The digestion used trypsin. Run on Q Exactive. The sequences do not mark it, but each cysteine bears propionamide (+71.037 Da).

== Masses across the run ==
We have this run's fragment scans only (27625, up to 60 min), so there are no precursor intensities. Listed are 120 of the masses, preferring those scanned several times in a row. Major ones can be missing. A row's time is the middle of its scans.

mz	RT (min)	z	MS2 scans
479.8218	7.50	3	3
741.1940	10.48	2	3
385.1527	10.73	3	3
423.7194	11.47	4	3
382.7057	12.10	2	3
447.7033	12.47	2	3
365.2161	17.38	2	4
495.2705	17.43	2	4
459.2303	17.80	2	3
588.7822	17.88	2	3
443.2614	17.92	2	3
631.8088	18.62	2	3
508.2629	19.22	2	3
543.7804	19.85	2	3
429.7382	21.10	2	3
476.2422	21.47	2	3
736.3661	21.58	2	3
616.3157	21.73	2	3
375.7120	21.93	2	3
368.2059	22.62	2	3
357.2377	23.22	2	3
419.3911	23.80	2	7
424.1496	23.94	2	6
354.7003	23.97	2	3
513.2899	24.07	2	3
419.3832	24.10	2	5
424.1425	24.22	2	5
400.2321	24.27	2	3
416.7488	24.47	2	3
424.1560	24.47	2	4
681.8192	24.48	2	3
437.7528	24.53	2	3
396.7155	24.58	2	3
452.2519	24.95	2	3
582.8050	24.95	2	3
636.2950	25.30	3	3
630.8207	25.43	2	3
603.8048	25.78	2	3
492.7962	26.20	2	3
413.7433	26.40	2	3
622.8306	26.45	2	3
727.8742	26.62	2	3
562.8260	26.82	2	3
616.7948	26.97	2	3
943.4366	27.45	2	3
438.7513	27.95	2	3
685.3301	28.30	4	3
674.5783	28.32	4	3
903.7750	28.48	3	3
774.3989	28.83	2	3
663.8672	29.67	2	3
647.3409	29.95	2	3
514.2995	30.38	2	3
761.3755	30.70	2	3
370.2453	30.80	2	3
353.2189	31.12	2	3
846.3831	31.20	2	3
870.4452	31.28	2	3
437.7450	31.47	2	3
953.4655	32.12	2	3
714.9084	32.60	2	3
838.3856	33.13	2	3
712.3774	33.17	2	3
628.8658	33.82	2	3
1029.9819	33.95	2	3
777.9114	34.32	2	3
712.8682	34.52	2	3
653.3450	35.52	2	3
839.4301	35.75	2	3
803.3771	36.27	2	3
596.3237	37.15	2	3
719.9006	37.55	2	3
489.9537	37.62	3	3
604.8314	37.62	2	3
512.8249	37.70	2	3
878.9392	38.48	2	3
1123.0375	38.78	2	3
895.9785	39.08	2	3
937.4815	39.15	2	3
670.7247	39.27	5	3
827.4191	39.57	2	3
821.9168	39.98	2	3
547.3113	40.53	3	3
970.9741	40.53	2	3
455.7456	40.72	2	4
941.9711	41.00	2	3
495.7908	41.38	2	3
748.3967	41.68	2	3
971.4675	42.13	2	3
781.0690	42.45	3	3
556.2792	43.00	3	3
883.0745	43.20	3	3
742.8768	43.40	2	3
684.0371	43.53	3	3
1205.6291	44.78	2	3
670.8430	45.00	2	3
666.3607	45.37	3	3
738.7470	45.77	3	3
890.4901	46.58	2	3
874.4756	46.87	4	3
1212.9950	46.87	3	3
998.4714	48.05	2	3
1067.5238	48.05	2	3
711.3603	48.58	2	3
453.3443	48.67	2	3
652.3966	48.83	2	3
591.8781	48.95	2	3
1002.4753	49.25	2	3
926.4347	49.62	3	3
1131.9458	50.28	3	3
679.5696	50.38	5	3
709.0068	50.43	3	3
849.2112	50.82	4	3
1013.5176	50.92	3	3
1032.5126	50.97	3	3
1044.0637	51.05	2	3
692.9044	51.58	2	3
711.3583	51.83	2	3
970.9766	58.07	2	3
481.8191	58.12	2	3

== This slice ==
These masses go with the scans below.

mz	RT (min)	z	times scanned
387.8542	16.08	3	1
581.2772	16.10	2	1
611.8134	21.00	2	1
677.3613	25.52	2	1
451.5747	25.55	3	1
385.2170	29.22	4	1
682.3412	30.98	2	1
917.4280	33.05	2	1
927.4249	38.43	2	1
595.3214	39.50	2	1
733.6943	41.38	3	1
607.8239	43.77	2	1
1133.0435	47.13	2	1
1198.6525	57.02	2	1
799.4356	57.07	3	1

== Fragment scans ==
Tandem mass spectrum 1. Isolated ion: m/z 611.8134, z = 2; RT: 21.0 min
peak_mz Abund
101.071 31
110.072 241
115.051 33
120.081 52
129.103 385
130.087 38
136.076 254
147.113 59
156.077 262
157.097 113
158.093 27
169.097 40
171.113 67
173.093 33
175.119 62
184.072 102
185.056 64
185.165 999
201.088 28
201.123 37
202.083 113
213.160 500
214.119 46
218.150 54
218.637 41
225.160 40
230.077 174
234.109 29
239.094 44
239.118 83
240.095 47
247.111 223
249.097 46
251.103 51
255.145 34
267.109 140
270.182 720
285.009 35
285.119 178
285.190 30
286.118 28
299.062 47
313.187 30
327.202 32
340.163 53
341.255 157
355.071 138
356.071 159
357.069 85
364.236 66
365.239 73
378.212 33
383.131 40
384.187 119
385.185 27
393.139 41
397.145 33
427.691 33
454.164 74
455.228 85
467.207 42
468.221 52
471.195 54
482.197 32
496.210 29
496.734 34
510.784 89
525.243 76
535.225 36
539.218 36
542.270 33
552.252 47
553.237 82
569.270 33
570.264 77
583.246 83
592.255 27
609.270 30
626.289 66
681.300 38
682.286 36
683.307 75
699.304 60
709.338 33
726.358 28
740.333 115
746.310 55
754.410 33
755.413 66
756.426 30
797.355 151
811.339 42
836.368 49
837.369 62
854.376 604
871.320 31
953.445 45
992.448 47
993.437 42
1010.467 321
Peaks accounted for:
* 110.072 = immonium H
* 115.051 = int GG
* 129.103 = int GV-CO
* 156.077 = y1
* 157.097 = int GV
* 171.113 = int IG
* 185.165 = a2
* 213.160 = b2
* 214.119 = int GVG
* 267.109 = y2-H2O
* 270.182 = b3
* 285.119 = y2
* 327.202 = int IGVG
* 384.187 = y3
* 427.691 = y10^2
* 455.228 = y4
* 468.221 = y11-H2O^2
* 496.734 = y12-H2O^2
* 569.270 = y5
* 626.289 = y6
* 683.307 = y7
* 740.333 = y8
* 797.355 = y9
* 836.368 = y10-H2O
* 854.376 = y10
* 953.445 = y11
* 992.448 = y12-H2O
* 993.437 = y12-NH3
* 1010.467 = y12
ID: VIGVGGGGGNAVEH (very high)

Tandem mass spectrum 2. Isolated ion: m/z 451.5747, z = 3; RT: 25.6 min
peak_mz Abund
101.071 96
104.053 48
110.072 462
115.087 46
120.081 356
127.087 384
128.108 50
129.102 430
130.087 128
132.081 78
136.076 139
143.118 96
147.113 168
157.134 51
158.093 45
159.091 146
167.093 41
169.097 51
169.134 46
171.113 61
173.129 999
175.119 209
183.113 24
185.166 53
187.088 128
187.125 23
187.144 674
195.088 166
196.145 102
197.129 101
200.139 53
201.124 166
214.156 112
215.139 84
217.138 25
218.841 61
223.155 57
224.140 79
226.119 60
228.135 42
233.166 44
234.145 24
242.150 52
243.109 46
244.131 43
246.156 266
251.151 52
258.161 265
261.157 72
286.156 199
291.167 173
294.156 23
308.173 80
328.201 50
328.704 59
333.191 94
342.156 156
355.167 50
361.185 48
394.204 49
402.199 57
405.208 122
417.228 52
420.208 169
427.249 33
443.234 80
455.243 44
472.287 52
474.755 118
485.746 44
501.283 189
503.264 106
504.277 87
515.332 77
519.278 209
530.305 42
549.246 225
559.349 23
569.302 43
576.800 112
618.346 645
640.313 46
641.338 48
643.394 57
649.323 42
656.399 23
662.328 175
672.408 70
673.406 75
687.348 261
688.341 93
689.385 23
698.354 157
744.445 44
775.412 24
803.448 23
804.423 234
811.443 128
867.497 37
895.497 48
Peaks accounted for:
* 110.072 = immonium H
* 120.081 = immonium F
* 129.102 = y1-H2O
* 130.087 = y1-NH3
* 147.113 = y1
* 173.129 = a2
* 183.113 = b2-H2O
* 201.124 = b2
* 244.131 = y2-NH3
* 261.157 = y2
* 294.156 = int GHV
* 308.173 = int GHL
* 342.156 = int FGH
* 405.208 = b4
* 455.243 = int LFGH
* 474.755 = b9^2
* 503.264 = b10^2
* 504.277 = y5
* 576.800 = y11^2
* 641.338 = y6
* 698.354 = y7
* 811.443 = y8
ID: SLFGHLGHVGSNK (very high)
Likely also present: VWVVEGSK, charge 2, m/z 452.25; its peaks: y2 234.145, b2 286.156, y3 291.167, y4 420.208, y5 519.278, y6 618.346, y7 804.423

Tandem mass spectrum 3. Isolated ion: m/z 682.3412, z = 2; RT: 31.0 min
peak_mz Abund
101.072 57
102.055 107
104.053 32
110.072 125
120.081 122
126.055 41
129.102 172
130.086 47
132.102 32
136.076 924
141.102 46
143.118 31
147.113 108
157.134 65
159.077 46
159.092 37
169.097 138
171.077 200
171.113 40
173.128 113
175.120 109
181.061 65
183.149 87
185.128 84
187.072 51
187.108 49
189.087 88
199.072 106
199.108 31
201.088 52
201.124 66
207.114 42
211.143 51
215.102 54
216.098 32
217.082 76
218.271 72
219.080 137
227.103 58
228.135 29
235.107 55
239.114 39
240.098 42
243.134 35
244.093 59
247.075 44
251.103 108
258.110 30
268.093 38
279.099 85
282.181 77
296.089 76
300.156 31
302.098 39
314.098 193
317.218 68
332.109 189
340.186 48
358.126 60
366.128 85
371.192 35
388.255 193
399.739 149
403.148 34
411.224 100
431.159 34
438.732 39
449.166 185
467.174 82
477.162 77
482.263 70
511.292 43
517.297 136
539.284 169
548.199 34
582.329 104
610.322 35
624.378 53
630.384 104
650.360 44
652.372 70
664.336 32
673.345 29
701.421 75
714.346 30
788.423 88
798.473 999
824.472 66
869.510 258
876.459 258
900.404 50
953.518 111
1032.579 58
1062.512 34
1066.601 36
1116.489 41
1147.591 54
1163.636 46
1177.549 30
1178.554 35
Peaks accounted for:
* 102.055 = a1
* 129.102 = y1-H2O
* 130.086 = y1-NH3
* 136.076 = immonium Y
* 141.102 = int AP-CO
* 143.118 = int GI-CO
* 147.113 = y1
* 157.134 = int AI-CO
* 169.097 = int AP
* 171.113 = int GI
* 185.128 = int AI
* 189.087 = a2
* 199.072 = b2-H2O
* 201.088 = int EA
* 207.114 = int YA-CO
* 217.082 = b2
* 235.107 = int YA
* 240.098 = int EAG-H2O
* 243.134 = int IE
* 251.103 = int DY-CO
* 258.110 = int EAG
* 279.099 = int DY
* 282.181 = int PAI
* 314.098 = b3-H2O
* 317.218 = y3
* 332.109 = b3
* 366.128 = int SDY
* 371.192 = int IEAG
* 388.255 = y4
* 399.739 = y8^2
* 411.224 = int PAIE
* 477.162 = b4-H2O
* 482.263 = int PAIEA
* 517.297 = y5
* 539.284 = int PAIEAG
* 548.199 = b5-H2O
* 630.384 = y6
* 701.421 = y7
* 798.473 = y8
* 869.510 = y9
* 1032.579 = y10
* 1147.591 = y11
ID: ESDYAPAIEAGIK (very high)

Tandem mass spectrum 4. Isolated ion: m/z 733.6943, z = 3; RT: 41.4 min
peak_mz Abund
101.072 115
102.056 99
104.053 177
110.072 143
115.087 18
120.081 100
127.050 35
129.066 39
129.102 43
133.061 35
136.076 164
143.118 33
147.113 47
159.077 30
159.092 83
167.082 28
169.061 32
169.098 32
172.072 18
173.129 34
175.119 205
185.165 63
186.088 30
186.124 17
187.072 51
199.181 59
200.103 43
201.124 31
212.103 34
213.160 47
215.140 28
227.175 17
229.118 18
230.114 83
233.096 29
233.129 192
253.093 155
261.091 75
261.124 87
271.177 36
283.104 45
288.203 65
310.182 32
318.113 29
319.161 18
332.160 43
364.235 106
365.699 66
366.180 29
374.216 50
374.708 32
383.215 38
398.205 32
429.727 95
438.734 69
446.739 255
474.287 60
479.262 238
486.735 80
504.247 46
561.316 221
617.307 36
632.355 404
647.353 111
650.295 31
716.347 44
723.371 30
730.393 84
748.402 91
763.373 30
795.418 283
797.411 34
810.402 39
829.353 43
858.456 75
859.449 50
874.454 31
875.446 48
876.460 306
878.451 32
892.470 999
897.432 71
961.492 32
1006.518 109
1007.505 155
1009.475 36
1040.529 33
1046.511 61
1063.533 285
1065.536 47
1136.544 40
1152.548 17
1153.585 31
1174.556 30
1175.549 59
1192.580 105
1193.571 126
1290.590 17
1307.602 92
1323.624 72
Peaks accounted for:
* 101.072 = immonium Q
* 102.056 = immonium E
* 104.053 = immonium M
* 110.072 = immonium H
* 136.076 = immonium Y
* 159.077 = int AS
* 159.092 = immonium W
* 169.061 = int EG-H2O
* 169.098 = int PA
* 172.072 = int GN
* 175.119 = y1
* 187.072 = int EG
* 199.181 = a2
* 212.103 = int NP
* 227.175 = b2
* 230.114 = int TQ
* 233.096 = int ME-CO
* 233.129 = int PY-CO
* 253.093 = int HD
* 261.091 = int ME
* 261.124 = int PY
* 271.177 = y2-NH3
* 288.203 = y2
* 318.113 = int MEG
* 332.160 = int PYA
* 364.235 = b3
* 365.699 = b7-H2O^2
* 366.180 = int LHD
* 374.708 = b7^2
* 398.205 = y6^2
* 429.727 = b8-H2O^2
* 438.734 = b8^2
* 446.739 = y7^2
* 474.287 = y3
* 479.262 = b4
* 504.247 = b9^2
* 561.316 = y4
* 632.355 = y5
* 647.353 = b6
* 730.393 = b7-H2O
* 748.402 = b7
* 795.418 = y6
* 858.456 = b8-H2O
* 874.454 = y7-H2O
* 875.446 = y7-NH3
* 876.460 = b8
* 892.470 = y7
* 1006.518 = y8
* 1007.505 = b9
* 1046.511 = y9-NH3
* 1063.533 = y9
* 1136.544 = b10
* 1174.556 = y10-H2O
* 1175.549 = b11-H2O
* 1192.580 = y10
* 1193.571 = b11
* 1290.590 = b12-NH3
* 1307.602 = b12
* 1323.624 = y11
ID: LLHDPATQMEGNPYASWIR (very high)

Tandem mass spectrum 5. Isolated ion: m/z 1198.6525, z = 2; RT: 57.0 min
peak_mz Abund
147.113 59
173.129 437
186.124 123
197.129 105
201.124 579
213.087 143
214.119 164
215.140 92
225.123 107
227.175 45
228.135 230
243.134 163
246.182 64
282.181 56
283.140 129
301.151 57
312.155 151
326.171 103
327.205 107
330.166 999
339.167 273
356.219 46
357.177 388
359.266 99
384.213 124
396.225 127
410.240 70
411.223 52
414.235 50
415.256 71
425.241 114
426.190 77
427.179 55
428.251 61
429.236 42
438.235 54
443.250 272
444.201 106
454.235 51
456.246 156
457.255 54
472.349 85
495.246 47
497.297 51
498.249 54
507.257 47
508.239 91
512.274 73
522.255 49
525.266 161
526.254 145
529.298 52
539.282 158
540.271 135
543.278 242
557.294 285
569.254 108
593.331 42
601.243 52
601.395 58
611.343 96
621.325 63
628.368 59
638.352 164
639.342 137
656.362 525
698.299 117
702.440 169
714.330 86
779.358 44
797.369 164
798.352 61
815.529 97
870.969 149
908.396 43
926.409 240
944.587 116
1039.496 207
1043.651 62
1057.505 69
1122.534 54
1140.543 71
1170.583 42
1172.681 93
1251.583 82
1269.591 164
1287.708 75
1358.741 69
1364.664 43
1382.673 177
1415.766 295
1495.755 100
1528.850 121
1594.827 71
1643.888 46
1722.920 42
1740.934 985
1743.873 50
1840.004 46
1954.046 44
Peaks accounted for:
* 147.113 = y1
* 173.129 = a2
* 186.124 = int NV-CO
* 197.129 = int VP
* 201.124 = b2
* 213.087 = int PD
* 214.119 = int NV
* 215.140 = int IT
* 225.123 = int IE-H2O
* 227.175 = int IL
* 228.135 = int IN
* 243.134 = int IE
* 246.182 = y2
* 312.155 = b3-H2O
* 326.171 = int PDI
* 327.205 = int INV
* 330.166 = b3
* 339.167 = int EIN-H2O
* 356.219 = int IEI
* 357.177 = int EIN
* 359.266 = y3
* 415.256 = a4
* 425.241 = b4-H2O
* 443.250 = b4
* 456.246 = int EINV
* 472.349 = y4
* 529.298 = a5
* 539.282 = b5-H2O
* 540.271 = b5-NH3
* 557.294 = b5
* 569.254 = int PDIGAD
* 601.395 = y5
* 628.368 = a6
* 638.352 = b6-H2O
* 639.342 = b6-NH3
* 656.362 = b6
* 702.440 = y6
* 815.529 = y7
* 870.969 = y16^2
* 1172.681 = y10
* 1287.708 = y11
* 1358.741 = y12
* 1415.766 = y13
* 1528.850 = y14
* 1643.888 = y15
* 1722.920 = y16-H2O
* 1740.934 = y16
* 1840.004 = y17
* 1954.046 = y18
ID: SIEINVPDIGADEVEITEILVK (very high)

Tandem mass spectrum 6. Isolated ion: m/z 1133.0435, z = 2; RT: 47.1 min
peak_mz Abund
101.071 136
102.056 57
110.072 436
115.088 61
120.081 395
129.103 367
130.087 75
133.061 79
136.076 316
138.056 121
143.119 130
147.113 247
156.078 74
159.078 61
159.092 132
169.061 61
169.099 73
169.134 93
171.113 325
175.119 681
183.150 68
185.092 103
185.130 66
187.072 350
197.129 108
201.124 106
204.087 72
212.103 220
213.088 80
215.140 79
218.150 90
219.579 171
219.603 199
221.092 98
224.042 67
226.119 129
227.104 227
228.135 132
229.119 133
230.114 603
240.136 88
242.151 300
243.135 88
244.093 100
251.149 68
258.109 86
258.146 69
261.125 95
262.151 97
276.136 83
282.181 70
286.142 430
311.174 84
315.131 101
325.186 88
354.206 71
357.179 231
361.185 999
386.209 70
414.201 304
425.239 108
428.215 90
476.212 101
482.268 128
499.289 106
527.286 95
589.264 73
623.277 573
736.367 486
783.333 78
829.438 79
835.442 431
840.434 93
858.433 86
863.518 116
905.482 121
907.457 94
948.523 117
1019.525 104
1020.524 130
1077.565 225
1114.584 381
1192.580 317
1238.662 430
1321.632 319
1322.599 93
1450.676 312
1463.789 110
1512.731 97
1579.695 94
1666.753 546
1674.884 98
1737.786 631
Peaks accounted for:
* 102.056 = immonium E
* 120.081 = immonium F
* 143.119 = int VA-CO
* 159.078 = a2
* 169.061 = b2-H2O
* 171.113 = int VA
* 175.119 = y1
* 185.130 = int IA
* 187.072 = b2
* 201.124 = int EV-CO
* 215.140 = int EI-CO
* 228.135 = int VAG
* 229.119 = int EV
* 242.151 = int AGI
* 243.135 = int EI
* 258.146 = a3
* 286.142 = b3
* 357.179 = b4
* 361.185 = y3
* 414.201 = b5
* 476.212 = y4
* 499.289 = a6
* 527.286 = b6
* 623.277 = y5
* 736.367 = y6
* 835.442 = y7
* 948.523 = y8
* 1077.565 = y9
* 1192.580 = y10
* 1321.632 = y11
* 1450.676 = y12
* 1666.753 = y14
* 1737.786 = y15
ID: GEVAGIASEEEDEIVIFDGER selected as M+1 (high)

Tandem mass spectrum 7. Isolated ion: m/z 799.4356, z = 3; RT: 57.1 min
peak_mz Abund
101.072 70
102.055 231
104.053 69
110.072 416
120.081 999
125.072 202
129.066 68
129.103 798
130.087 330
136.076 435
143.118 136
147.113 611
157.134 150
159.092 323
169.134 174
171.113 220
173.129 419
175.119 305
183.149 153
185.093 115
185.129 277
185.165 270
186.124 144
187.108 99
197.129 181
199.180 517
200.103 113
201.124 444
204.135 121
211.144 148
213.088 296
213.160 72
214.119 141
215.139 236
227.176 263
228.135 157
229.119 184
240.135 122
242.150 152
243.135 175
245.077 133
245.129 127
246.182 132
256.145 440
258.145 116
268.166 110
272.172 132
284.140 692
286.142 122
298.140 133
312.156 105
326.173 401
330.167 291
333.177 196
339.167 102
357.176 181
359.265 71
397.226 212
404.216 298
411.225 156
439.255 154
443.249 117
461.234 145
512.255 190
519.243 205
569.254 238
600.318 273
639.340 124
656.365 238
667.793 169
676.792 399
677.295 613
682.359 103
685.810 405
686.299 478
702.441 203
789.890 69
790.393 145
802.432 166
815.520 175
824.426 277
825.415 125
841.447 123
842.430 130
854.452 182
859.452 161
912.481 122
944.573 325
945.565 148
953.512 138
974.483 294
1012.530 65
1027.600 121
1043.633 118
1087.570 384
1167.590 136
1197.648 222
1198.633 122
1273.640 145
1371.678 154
The same neutral mass as scan 5, at another charge and at about the same time. The peaks in common include scan 5's b3, b4, b6, y1, y2, y3, y6 and y7.
Peaks accounted for:
* 102.055 = immonium E
* 129.103 = y1-H2O
* 130.087 = y1-NH3
* 147.113 = y1
* 173.129 = a2
* 201.124 = b2
* 246.182 = y2
* 312.156 = b3-H2O
* 330.167 = b3
* 359.265 = y3
* 443.249 = b4
* 639.340 = b6-NH3
* 656.365 = b6
* 702.441 = y6
* 815.520 = y7
* 944.573 = y8
* 1043.633 = y9
ID: SIEINVPDIGADEVEITEILVK (very high)

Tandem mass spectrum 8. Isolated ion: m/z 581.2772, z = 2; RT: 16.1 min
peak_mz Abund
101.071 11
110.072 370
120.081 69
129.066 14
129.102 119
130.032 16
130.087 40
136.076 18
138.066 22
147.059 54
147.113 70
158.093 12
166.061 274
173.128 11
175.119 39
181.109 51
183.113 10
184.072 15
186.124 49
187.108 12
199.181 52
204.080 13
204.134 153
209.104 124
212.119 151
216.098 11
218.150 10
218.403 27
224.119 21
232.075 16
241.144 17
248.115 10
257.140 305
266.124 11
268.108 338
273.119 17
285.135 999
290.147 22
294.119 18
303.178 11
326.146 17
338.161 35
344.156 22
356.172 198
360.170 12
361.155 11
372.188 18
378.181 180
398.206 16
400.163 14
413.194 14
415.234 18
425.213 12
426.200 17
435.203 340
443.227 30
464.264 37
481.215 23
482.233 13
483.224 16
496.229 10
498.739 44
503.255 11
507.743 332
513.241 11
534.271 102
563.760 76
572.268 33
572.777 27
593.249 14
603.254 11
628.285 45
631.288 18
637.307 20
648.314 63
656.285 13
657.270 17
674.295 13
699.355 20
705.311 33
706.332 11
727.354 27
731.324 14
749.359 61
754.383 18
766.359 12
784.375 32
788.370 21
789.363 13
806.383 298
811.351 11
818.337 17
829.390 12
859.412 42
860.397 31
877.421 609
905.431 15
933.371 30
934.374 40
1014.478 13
Peaks accounted for:
* 101.071 = int AG-CO
* 110.072 = immonium H
* 120.081 = immonium F
* 129.066 = int AG
* 129.102 = y1-H2O
* 130.087 = y1-NH3
* 147.113 = y1
* 181.109 = int HA-CO
* 186.124 = y2-H2O
* 187.108 = y2-NH3
* 204.080 = int GC-CO
* 204.134 = y2
* 209.104 = int HA
* 216.098 = int TN
* 232.075 = int GC
* 257.140 = a2
* 266.124 = int HAG
* 273.119 = int GTN
* 285.135 = b2
* 338.161 = b3-H2O
* 344.156 = int AGTN
* 356.172 = b3
* 360.170 = y3-H2O
* 361.155 = y3-NH3
* 372.188 = int GTNV
* 378.181 = y3
* 413.194 = b4
* 435.203 = y4
* 496.229 = b5-H2O
* 498.739 = y10-H2O^2
* 507.743 = y10^2
* 534.271 = y5
* 572.268 = prec-H2O^2
* 628.285 = b6
* 631.288 = y6-NH3
* 648.314 = y6
* 699.355 = a7
* 727.354 = b7
* 749.359 = y7
* 766.359 = b8-H2O
* 784.375 = b8
* 788.370 = y8-H2O
* 789.363 = y8-NH3
* 806.383 = y8
* 859.412 = y9-H2O
* 860.397 = y9-NH3
* 877.421 = y9
* 1014.478 = y10
ID: FHAGTNVGCGK (very high)

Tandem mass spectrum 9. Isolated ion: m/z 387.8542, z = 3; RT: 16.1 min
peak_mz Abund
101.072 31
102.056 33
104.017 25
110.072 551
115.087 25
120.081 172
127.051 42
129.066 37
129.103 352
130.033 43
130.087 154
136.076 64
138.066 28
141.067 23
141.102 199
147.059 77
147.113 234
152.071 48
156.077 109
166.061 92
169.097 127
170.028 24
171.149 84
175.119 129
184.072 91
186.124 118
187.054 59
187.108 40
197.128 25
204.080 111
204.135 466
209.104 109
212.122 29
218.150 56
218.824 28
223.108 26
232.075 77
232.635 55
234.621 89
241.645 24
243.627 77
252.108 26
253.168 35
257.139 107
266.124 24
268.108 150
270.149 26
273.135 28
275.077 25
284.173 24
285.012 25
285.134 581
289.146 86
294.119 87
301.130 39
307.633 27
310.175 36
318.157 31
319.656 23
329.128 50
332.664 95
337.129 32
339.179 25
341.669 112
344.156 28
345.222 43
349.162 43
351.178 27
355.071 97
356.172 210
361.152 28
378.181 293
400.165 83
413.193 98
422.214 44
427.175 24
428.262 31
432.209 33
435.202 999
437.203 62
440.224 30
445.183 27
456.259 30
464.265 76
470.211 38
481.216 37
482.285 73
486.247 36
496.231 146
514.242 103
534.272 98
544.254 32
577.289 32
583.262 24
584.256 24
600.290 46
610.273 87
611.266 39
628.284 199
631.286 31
Same neutral mass as scan 8, at another charge and at about the same time. The peaks in common include scan 8's b3, b4, b6, y1, y2, y3, y4 and y5.
Peaks accounted for:
* 101.072 = int AG-CO
* 110.072 = immonium H
* 120.081 = immonium F
* 129.066 = int AG
* 129.103 = y1-H2O
* 130.087 = y1-NH3
* 147.113 = y1
* 186.124 = y2-H2O
* 187.108 = y2-NH3
* 204.080 = int GC-CO
* 204.135 = y2
* 209.104 = int HA
* 232.075 = int GC
* 257.139 = a2
* 266.124 = int HAG
* 285.134 = b2
* 344.156 = int AGTN
* 356.172 = b3
* 361.152 = y3-NH3
* 378.181 = y3
* 413.193 = b4
* 435.202 = y4
* 486.247 = a5
* 496.231 = b5-H2O
* 514.242 = b5
* 534.272 = y5
* 600.290 = a6
* 610.273 = b6-H2O
* 628.284 = b6
* 631.286 = y6-NH3
ID: FHAGTNVGCGK (very high)

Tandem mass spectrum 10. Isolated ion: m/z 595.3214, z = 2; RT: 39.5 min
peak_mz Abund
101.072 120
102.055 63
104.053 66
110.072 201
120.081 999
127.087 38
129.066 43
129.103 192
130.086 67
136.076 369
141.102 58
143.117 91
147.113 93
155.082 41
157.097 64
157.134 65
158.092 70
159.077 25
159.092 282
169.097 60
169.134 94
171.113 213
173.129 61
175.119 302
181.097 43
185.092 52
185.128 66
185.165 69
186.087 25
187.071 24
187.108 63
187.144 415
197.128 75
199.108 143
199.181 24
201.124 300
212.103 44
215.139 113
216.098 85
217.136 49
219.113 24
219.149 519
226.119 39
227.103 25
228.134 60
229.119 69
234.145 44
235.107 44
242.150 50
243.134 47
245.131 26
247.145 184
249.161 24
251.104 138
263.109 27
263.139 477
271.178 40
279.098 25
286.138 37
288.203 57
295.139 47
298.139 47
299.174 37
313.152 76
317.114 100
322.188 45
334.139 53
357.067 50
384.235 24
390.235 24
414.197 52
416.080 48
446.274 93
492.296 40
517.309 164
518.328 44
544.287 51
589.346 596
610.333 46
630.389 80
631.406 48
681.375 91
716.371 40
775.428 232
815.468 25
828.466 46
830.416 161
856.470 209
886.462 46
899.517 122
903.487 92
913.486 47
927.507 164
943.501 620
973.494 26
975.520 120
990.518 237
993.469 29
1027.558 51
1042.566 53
Peaks accounted for:
* 102.055 = immonium E
* 120.081 = immonium F
* 219.149 = a2
* 245.131 = y2-H2O
* 247.145 = b2
* 263.139 = y2
* 298.139 = int PEA
* 384.235 = int LNR
* 716.371 = y6
* 830.416 = y7
* 856.470 = b7
* 927.507 = b8
* 943.501 = y8
* 1042.566 = y9
ID: FVLNRPEAPF (very high)

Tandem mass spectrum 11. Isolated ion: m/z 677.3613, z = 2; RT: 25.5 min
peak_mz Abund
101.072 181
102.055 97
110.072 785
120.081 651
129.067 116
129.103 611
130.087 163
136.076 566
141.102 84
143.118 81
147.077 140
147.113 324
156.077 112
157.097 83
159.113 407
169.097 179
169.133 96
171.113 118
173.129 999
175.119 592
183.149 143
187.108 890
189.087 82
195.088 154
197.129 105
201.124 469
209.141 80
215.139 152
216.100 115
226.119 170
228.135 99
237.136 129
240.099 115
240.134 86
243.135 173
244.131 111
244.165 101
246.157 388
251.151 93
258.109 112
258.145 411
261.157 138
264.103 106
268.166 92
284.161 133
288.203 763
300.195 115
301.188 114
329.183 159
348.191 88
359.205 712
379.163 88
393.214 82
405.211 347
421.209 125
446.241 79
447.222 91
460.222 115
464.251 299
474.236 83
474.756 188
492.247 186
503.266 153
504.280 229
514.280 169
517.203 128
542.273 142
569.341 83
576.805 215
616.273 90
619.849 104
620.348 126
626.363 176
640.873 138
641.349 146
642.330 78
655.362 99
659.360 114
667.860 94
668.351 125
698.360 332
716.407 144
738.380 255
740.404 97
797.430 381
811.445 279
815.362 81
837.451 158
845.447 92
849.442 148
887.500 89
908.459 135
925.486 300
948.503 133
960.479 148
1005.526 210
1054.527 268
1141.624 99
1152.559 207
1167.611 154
Peaks accounted for:
* 110.072 = immonium H
* 120.081 = immonium F
* 129.103 = y1-H2O
* 130.087 = y1-NH3
* 147.113 = y1
* 173.129 = a2
* 201.124 = b2
* 244.131 = y2-NH3
* 261.157 = y2
* 348.191 = b3
* 405.211 = b4
* 474.756 = b9^2
* 503.266 = b10^2
* 504.280 = y5
* 514.280 = a5
* 542.273 = b5
* 576.805 = y11^2
* 641.349 = y6
* 655.362 = b6
* 667.860 = prec-H2O^2
* 668.351 = prec-NH3^2
* 698.360 = y7
* 811.445 = y8
* 849.442 = b8
* 948.503 = b9
* 1005.526 = b10
ID: SLFGHLGHVGSNK selected as M+1 (very high)

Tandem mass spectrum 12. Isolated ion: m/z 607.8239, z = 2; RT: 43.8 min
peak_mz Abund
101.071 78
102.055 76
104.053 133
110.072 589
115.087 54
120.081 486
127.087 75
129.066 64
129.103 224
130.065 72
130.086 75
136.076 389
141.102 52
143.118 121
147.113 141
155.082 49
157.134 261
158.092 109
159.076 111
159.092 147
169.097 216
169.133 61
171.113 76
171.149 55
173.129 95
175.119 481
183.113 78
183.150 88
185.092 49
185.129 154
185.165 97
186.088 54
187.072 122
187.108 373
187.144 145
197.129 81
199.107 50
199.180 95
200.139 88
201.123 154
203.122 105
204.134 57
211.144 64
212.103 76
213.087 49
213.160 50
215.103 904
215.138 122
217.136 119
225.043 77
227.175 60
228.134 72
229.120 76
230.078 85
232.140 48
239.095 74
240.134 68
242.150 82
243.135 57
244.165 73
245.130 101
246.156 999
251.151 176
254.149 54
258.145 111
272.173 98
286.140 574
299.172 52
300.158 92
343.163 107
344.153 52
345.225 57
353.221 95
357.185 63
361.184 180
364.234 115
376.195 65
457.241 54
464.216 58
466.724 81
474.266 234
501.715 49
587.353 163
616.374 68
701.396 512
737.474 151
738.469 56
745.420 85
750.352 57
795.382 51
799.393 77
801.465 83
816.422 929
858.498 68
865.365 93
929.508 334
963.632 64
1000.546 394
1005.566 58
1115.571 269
Peaks accounted for:
* 157.134 = int AL-CO
* 158.092 = y1-NH3
* 159.076 = int DA-CO
* 175.119 = y1
* 185.129 = int AL
* 187.072 = int DA
* 187.108 = a2
* 199.180 = int LL-CO
* 200.139 = int NL-CO
* 201.123 = int LD-CO
* 215.103 = b2
* 227.175 = int LL
* 228.134 = int NL
* 229.120 = int LD
* 230.078 = int DN
* 246.156 = y2
* 258.145 = a3
* 286.140 = b3
* 300.158 = int DAL
* 343.163 = int LDN
* 344.153 = y3-NH3
* 361.184 = y3
* 457.241 = y4-NH3
* 474.266 = y4
* 587.353 = y5
* 701.396 = y6
* 799.393 = y7-NH3
* 816.422 = y7
* 929.508 = y8
* 1000.546 = y9
* 1115.571 = y10
ID: VDALDNLLDAR (very high)

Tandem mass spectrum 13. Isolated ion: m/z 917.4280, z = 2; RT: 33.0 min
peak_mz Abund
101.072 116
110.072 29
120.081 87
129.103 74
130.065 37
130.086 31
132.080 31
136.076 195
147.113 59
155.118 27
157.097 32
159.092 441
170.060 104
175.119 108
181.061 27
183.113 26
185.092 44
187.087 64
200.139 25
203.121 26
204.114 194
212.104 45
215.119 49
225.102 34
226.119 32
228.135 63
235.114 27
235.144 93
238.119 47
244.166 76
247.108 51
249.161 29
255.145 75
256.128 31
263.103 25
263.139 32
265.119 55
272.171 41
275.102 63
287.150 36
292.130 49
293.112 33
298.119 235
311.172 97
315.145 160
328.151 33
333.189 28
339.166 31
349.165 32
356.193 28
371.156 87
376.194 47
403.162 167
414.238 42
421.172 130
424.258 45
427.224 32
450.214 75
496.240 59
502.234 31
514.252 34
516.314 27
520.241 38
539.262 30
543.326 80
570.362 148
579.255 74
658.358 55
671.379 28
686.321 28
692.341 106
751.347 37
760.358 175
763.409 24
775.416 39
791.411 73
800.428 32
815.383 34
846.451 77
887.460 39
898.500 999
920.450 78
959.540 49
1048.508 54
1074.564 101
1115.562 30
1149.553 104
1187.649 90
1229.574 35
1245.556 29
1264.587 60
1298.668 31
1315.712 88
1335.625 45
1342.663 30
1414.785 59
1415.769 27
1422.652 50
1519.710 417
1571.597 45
Peaks accounted for:
* 101.072 = immonium Q
* 159.092 = immonium W
* 175.119 = y1
* 238.119 = int PSA-H2O
* 256.128 = int PSA
* 287.150 = a2
* 298.119 = b2-NH3
* 315.145 = b2
* 349.165 = y2
* 371.156 = int PSAD
* 450.214 = y3
* 579.255 = y4
* 692.341 = y5
* 751.347 = y13-H2O^2
* 760.358 = y13^2
* 791.411 = y6
* 815.383 = y14-H2O^2
* 920.450 = y7
* 1048.508 = y8
* 1149.553 = y9
* 1264.587 = y10
* 1335.625 = y11
* 1422.652 = y12
* 1519.710 = y13
ID: WQPSADTQEVLETCR (very high)
Likely also present: EYQVQLDIAMQSGKPK, charge 2, m/z 917.98; its peaks: y1 147.113, y2 244.166, b2 293.112, b3 421.172, y5 516.314, b4 520.241, y7 775.416, y8 846.451, y9 959.540, y10 1074.564, y11 1187.649, y12 1315.712

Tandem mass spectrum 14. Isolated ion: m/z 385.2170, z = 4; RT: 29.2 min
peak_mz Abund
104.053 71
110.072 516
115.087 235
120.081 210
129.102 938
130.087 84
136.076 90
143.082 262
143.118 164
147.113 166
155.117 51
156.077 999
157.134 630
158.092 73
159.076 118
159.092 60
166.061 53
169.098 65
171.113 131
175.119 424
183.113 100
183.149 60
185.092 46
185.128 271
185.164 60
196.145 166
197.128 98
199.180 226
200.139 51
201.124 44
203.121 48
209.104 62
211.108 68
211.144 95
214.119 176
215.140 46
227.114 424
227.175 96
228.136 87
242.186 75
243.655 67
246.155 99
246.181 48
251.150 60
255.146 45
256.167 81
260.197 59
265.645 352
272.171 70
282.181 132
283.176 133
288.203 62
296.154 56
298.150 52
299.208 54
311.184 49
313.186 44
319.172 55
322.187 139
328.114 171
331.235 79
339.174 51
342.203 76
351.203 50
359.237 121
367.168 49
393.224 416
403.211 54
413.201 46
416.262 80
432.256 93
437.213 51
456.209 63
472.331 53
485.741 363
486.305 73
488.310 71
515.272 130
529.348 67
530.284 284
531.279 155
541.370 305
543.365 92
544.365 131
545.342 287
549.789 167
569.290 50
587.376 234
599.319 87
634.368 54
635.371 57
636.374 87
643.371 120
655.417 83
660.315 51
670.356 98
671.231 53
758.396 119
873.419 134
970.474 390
Peaks accounted for:
* 110.072 = immonium H
* 120.081 = immonium F
* 157.134 = a2
* 158.092 = y1-NH3
* 175.119 = y1
* 185.128 = b2
* 214.119 = int AAA
* 246.155 = y2
* 256.167 = b3
* 265.645 = y4^2
* 322.187 = y5^2
* 328.114 = int PDD
* 393.224 = y3
* 437.213 = y7^2
* 456.209 = int KPDD
* 485.741 = y8^2
* 530.284 = y4
* 549.789 = y9^2
* 643.371 = y5
* 758.396 = y6
* 873.419 = y7
* 970.474 = y8
ID: LAAAIKPDDIHFAR (very high)

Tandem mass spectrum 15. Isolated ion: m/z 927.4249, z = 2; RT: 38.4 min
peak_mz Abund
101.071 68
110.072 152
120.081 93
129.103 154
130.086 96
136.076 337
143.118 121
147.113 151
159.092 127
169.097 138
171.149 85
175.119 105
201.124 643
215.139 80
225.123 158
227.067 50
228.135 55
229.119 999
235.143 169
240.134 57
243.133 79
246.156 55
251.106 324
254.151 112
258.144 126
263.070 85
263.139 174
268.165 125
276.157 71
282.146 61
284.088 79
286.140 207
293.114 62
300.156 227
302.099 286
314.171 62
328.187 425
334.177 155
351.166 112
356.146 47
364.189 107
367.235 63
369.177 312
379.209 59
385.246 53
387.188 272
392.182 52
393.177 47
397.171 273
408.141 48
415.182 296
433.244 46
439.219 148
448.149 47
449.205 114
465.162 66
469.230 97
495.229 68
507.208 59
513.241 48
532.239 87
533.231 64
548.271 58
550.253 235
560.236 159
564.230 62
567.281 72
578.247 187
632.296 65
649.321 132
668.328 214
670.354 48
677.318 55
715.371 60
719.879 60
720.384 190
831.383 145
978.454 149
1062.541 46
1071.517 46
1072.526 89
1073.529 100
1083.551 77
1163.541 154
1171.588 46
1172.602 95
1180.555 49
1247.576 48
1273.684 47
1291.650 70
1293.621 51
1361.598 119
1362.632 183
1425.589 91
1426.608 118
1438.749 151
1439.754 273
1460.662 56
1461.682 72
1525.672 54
Peaks accounted for: none
ID: no peptide assigned

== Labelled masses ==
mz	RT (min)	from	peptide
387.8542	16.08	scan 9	FHAGTNVGCGK
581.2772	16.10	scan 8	FHAGTNVGCGK
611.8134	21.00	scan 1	VIGVGGGGGNAVEH
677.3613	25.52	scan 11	SLFGHLGHVGSNK selected as M+1
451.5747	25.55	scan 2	SLFGHLGHVGSNK
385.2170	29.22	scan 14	LAAAIKPDDIHFAR
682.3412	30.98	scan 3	ESDYAPAIEAGIK
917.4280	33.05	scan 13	WQPSADTQEVLETCR
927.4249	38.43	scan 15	unassigned
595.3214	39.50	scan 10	FVLNRPEAPF
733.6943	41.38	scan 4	LLHDPATQMEGNPYASWIR
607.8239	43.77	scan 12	VDALDNLLDAR
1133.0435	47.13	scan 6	GEVAGIASEEEDEIVIFDGER selected as M+1
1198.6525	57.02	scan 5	SIEINVPDIGADEVEITEILVK
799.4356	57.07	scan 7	SIEINVPDIGADEVEITEILVK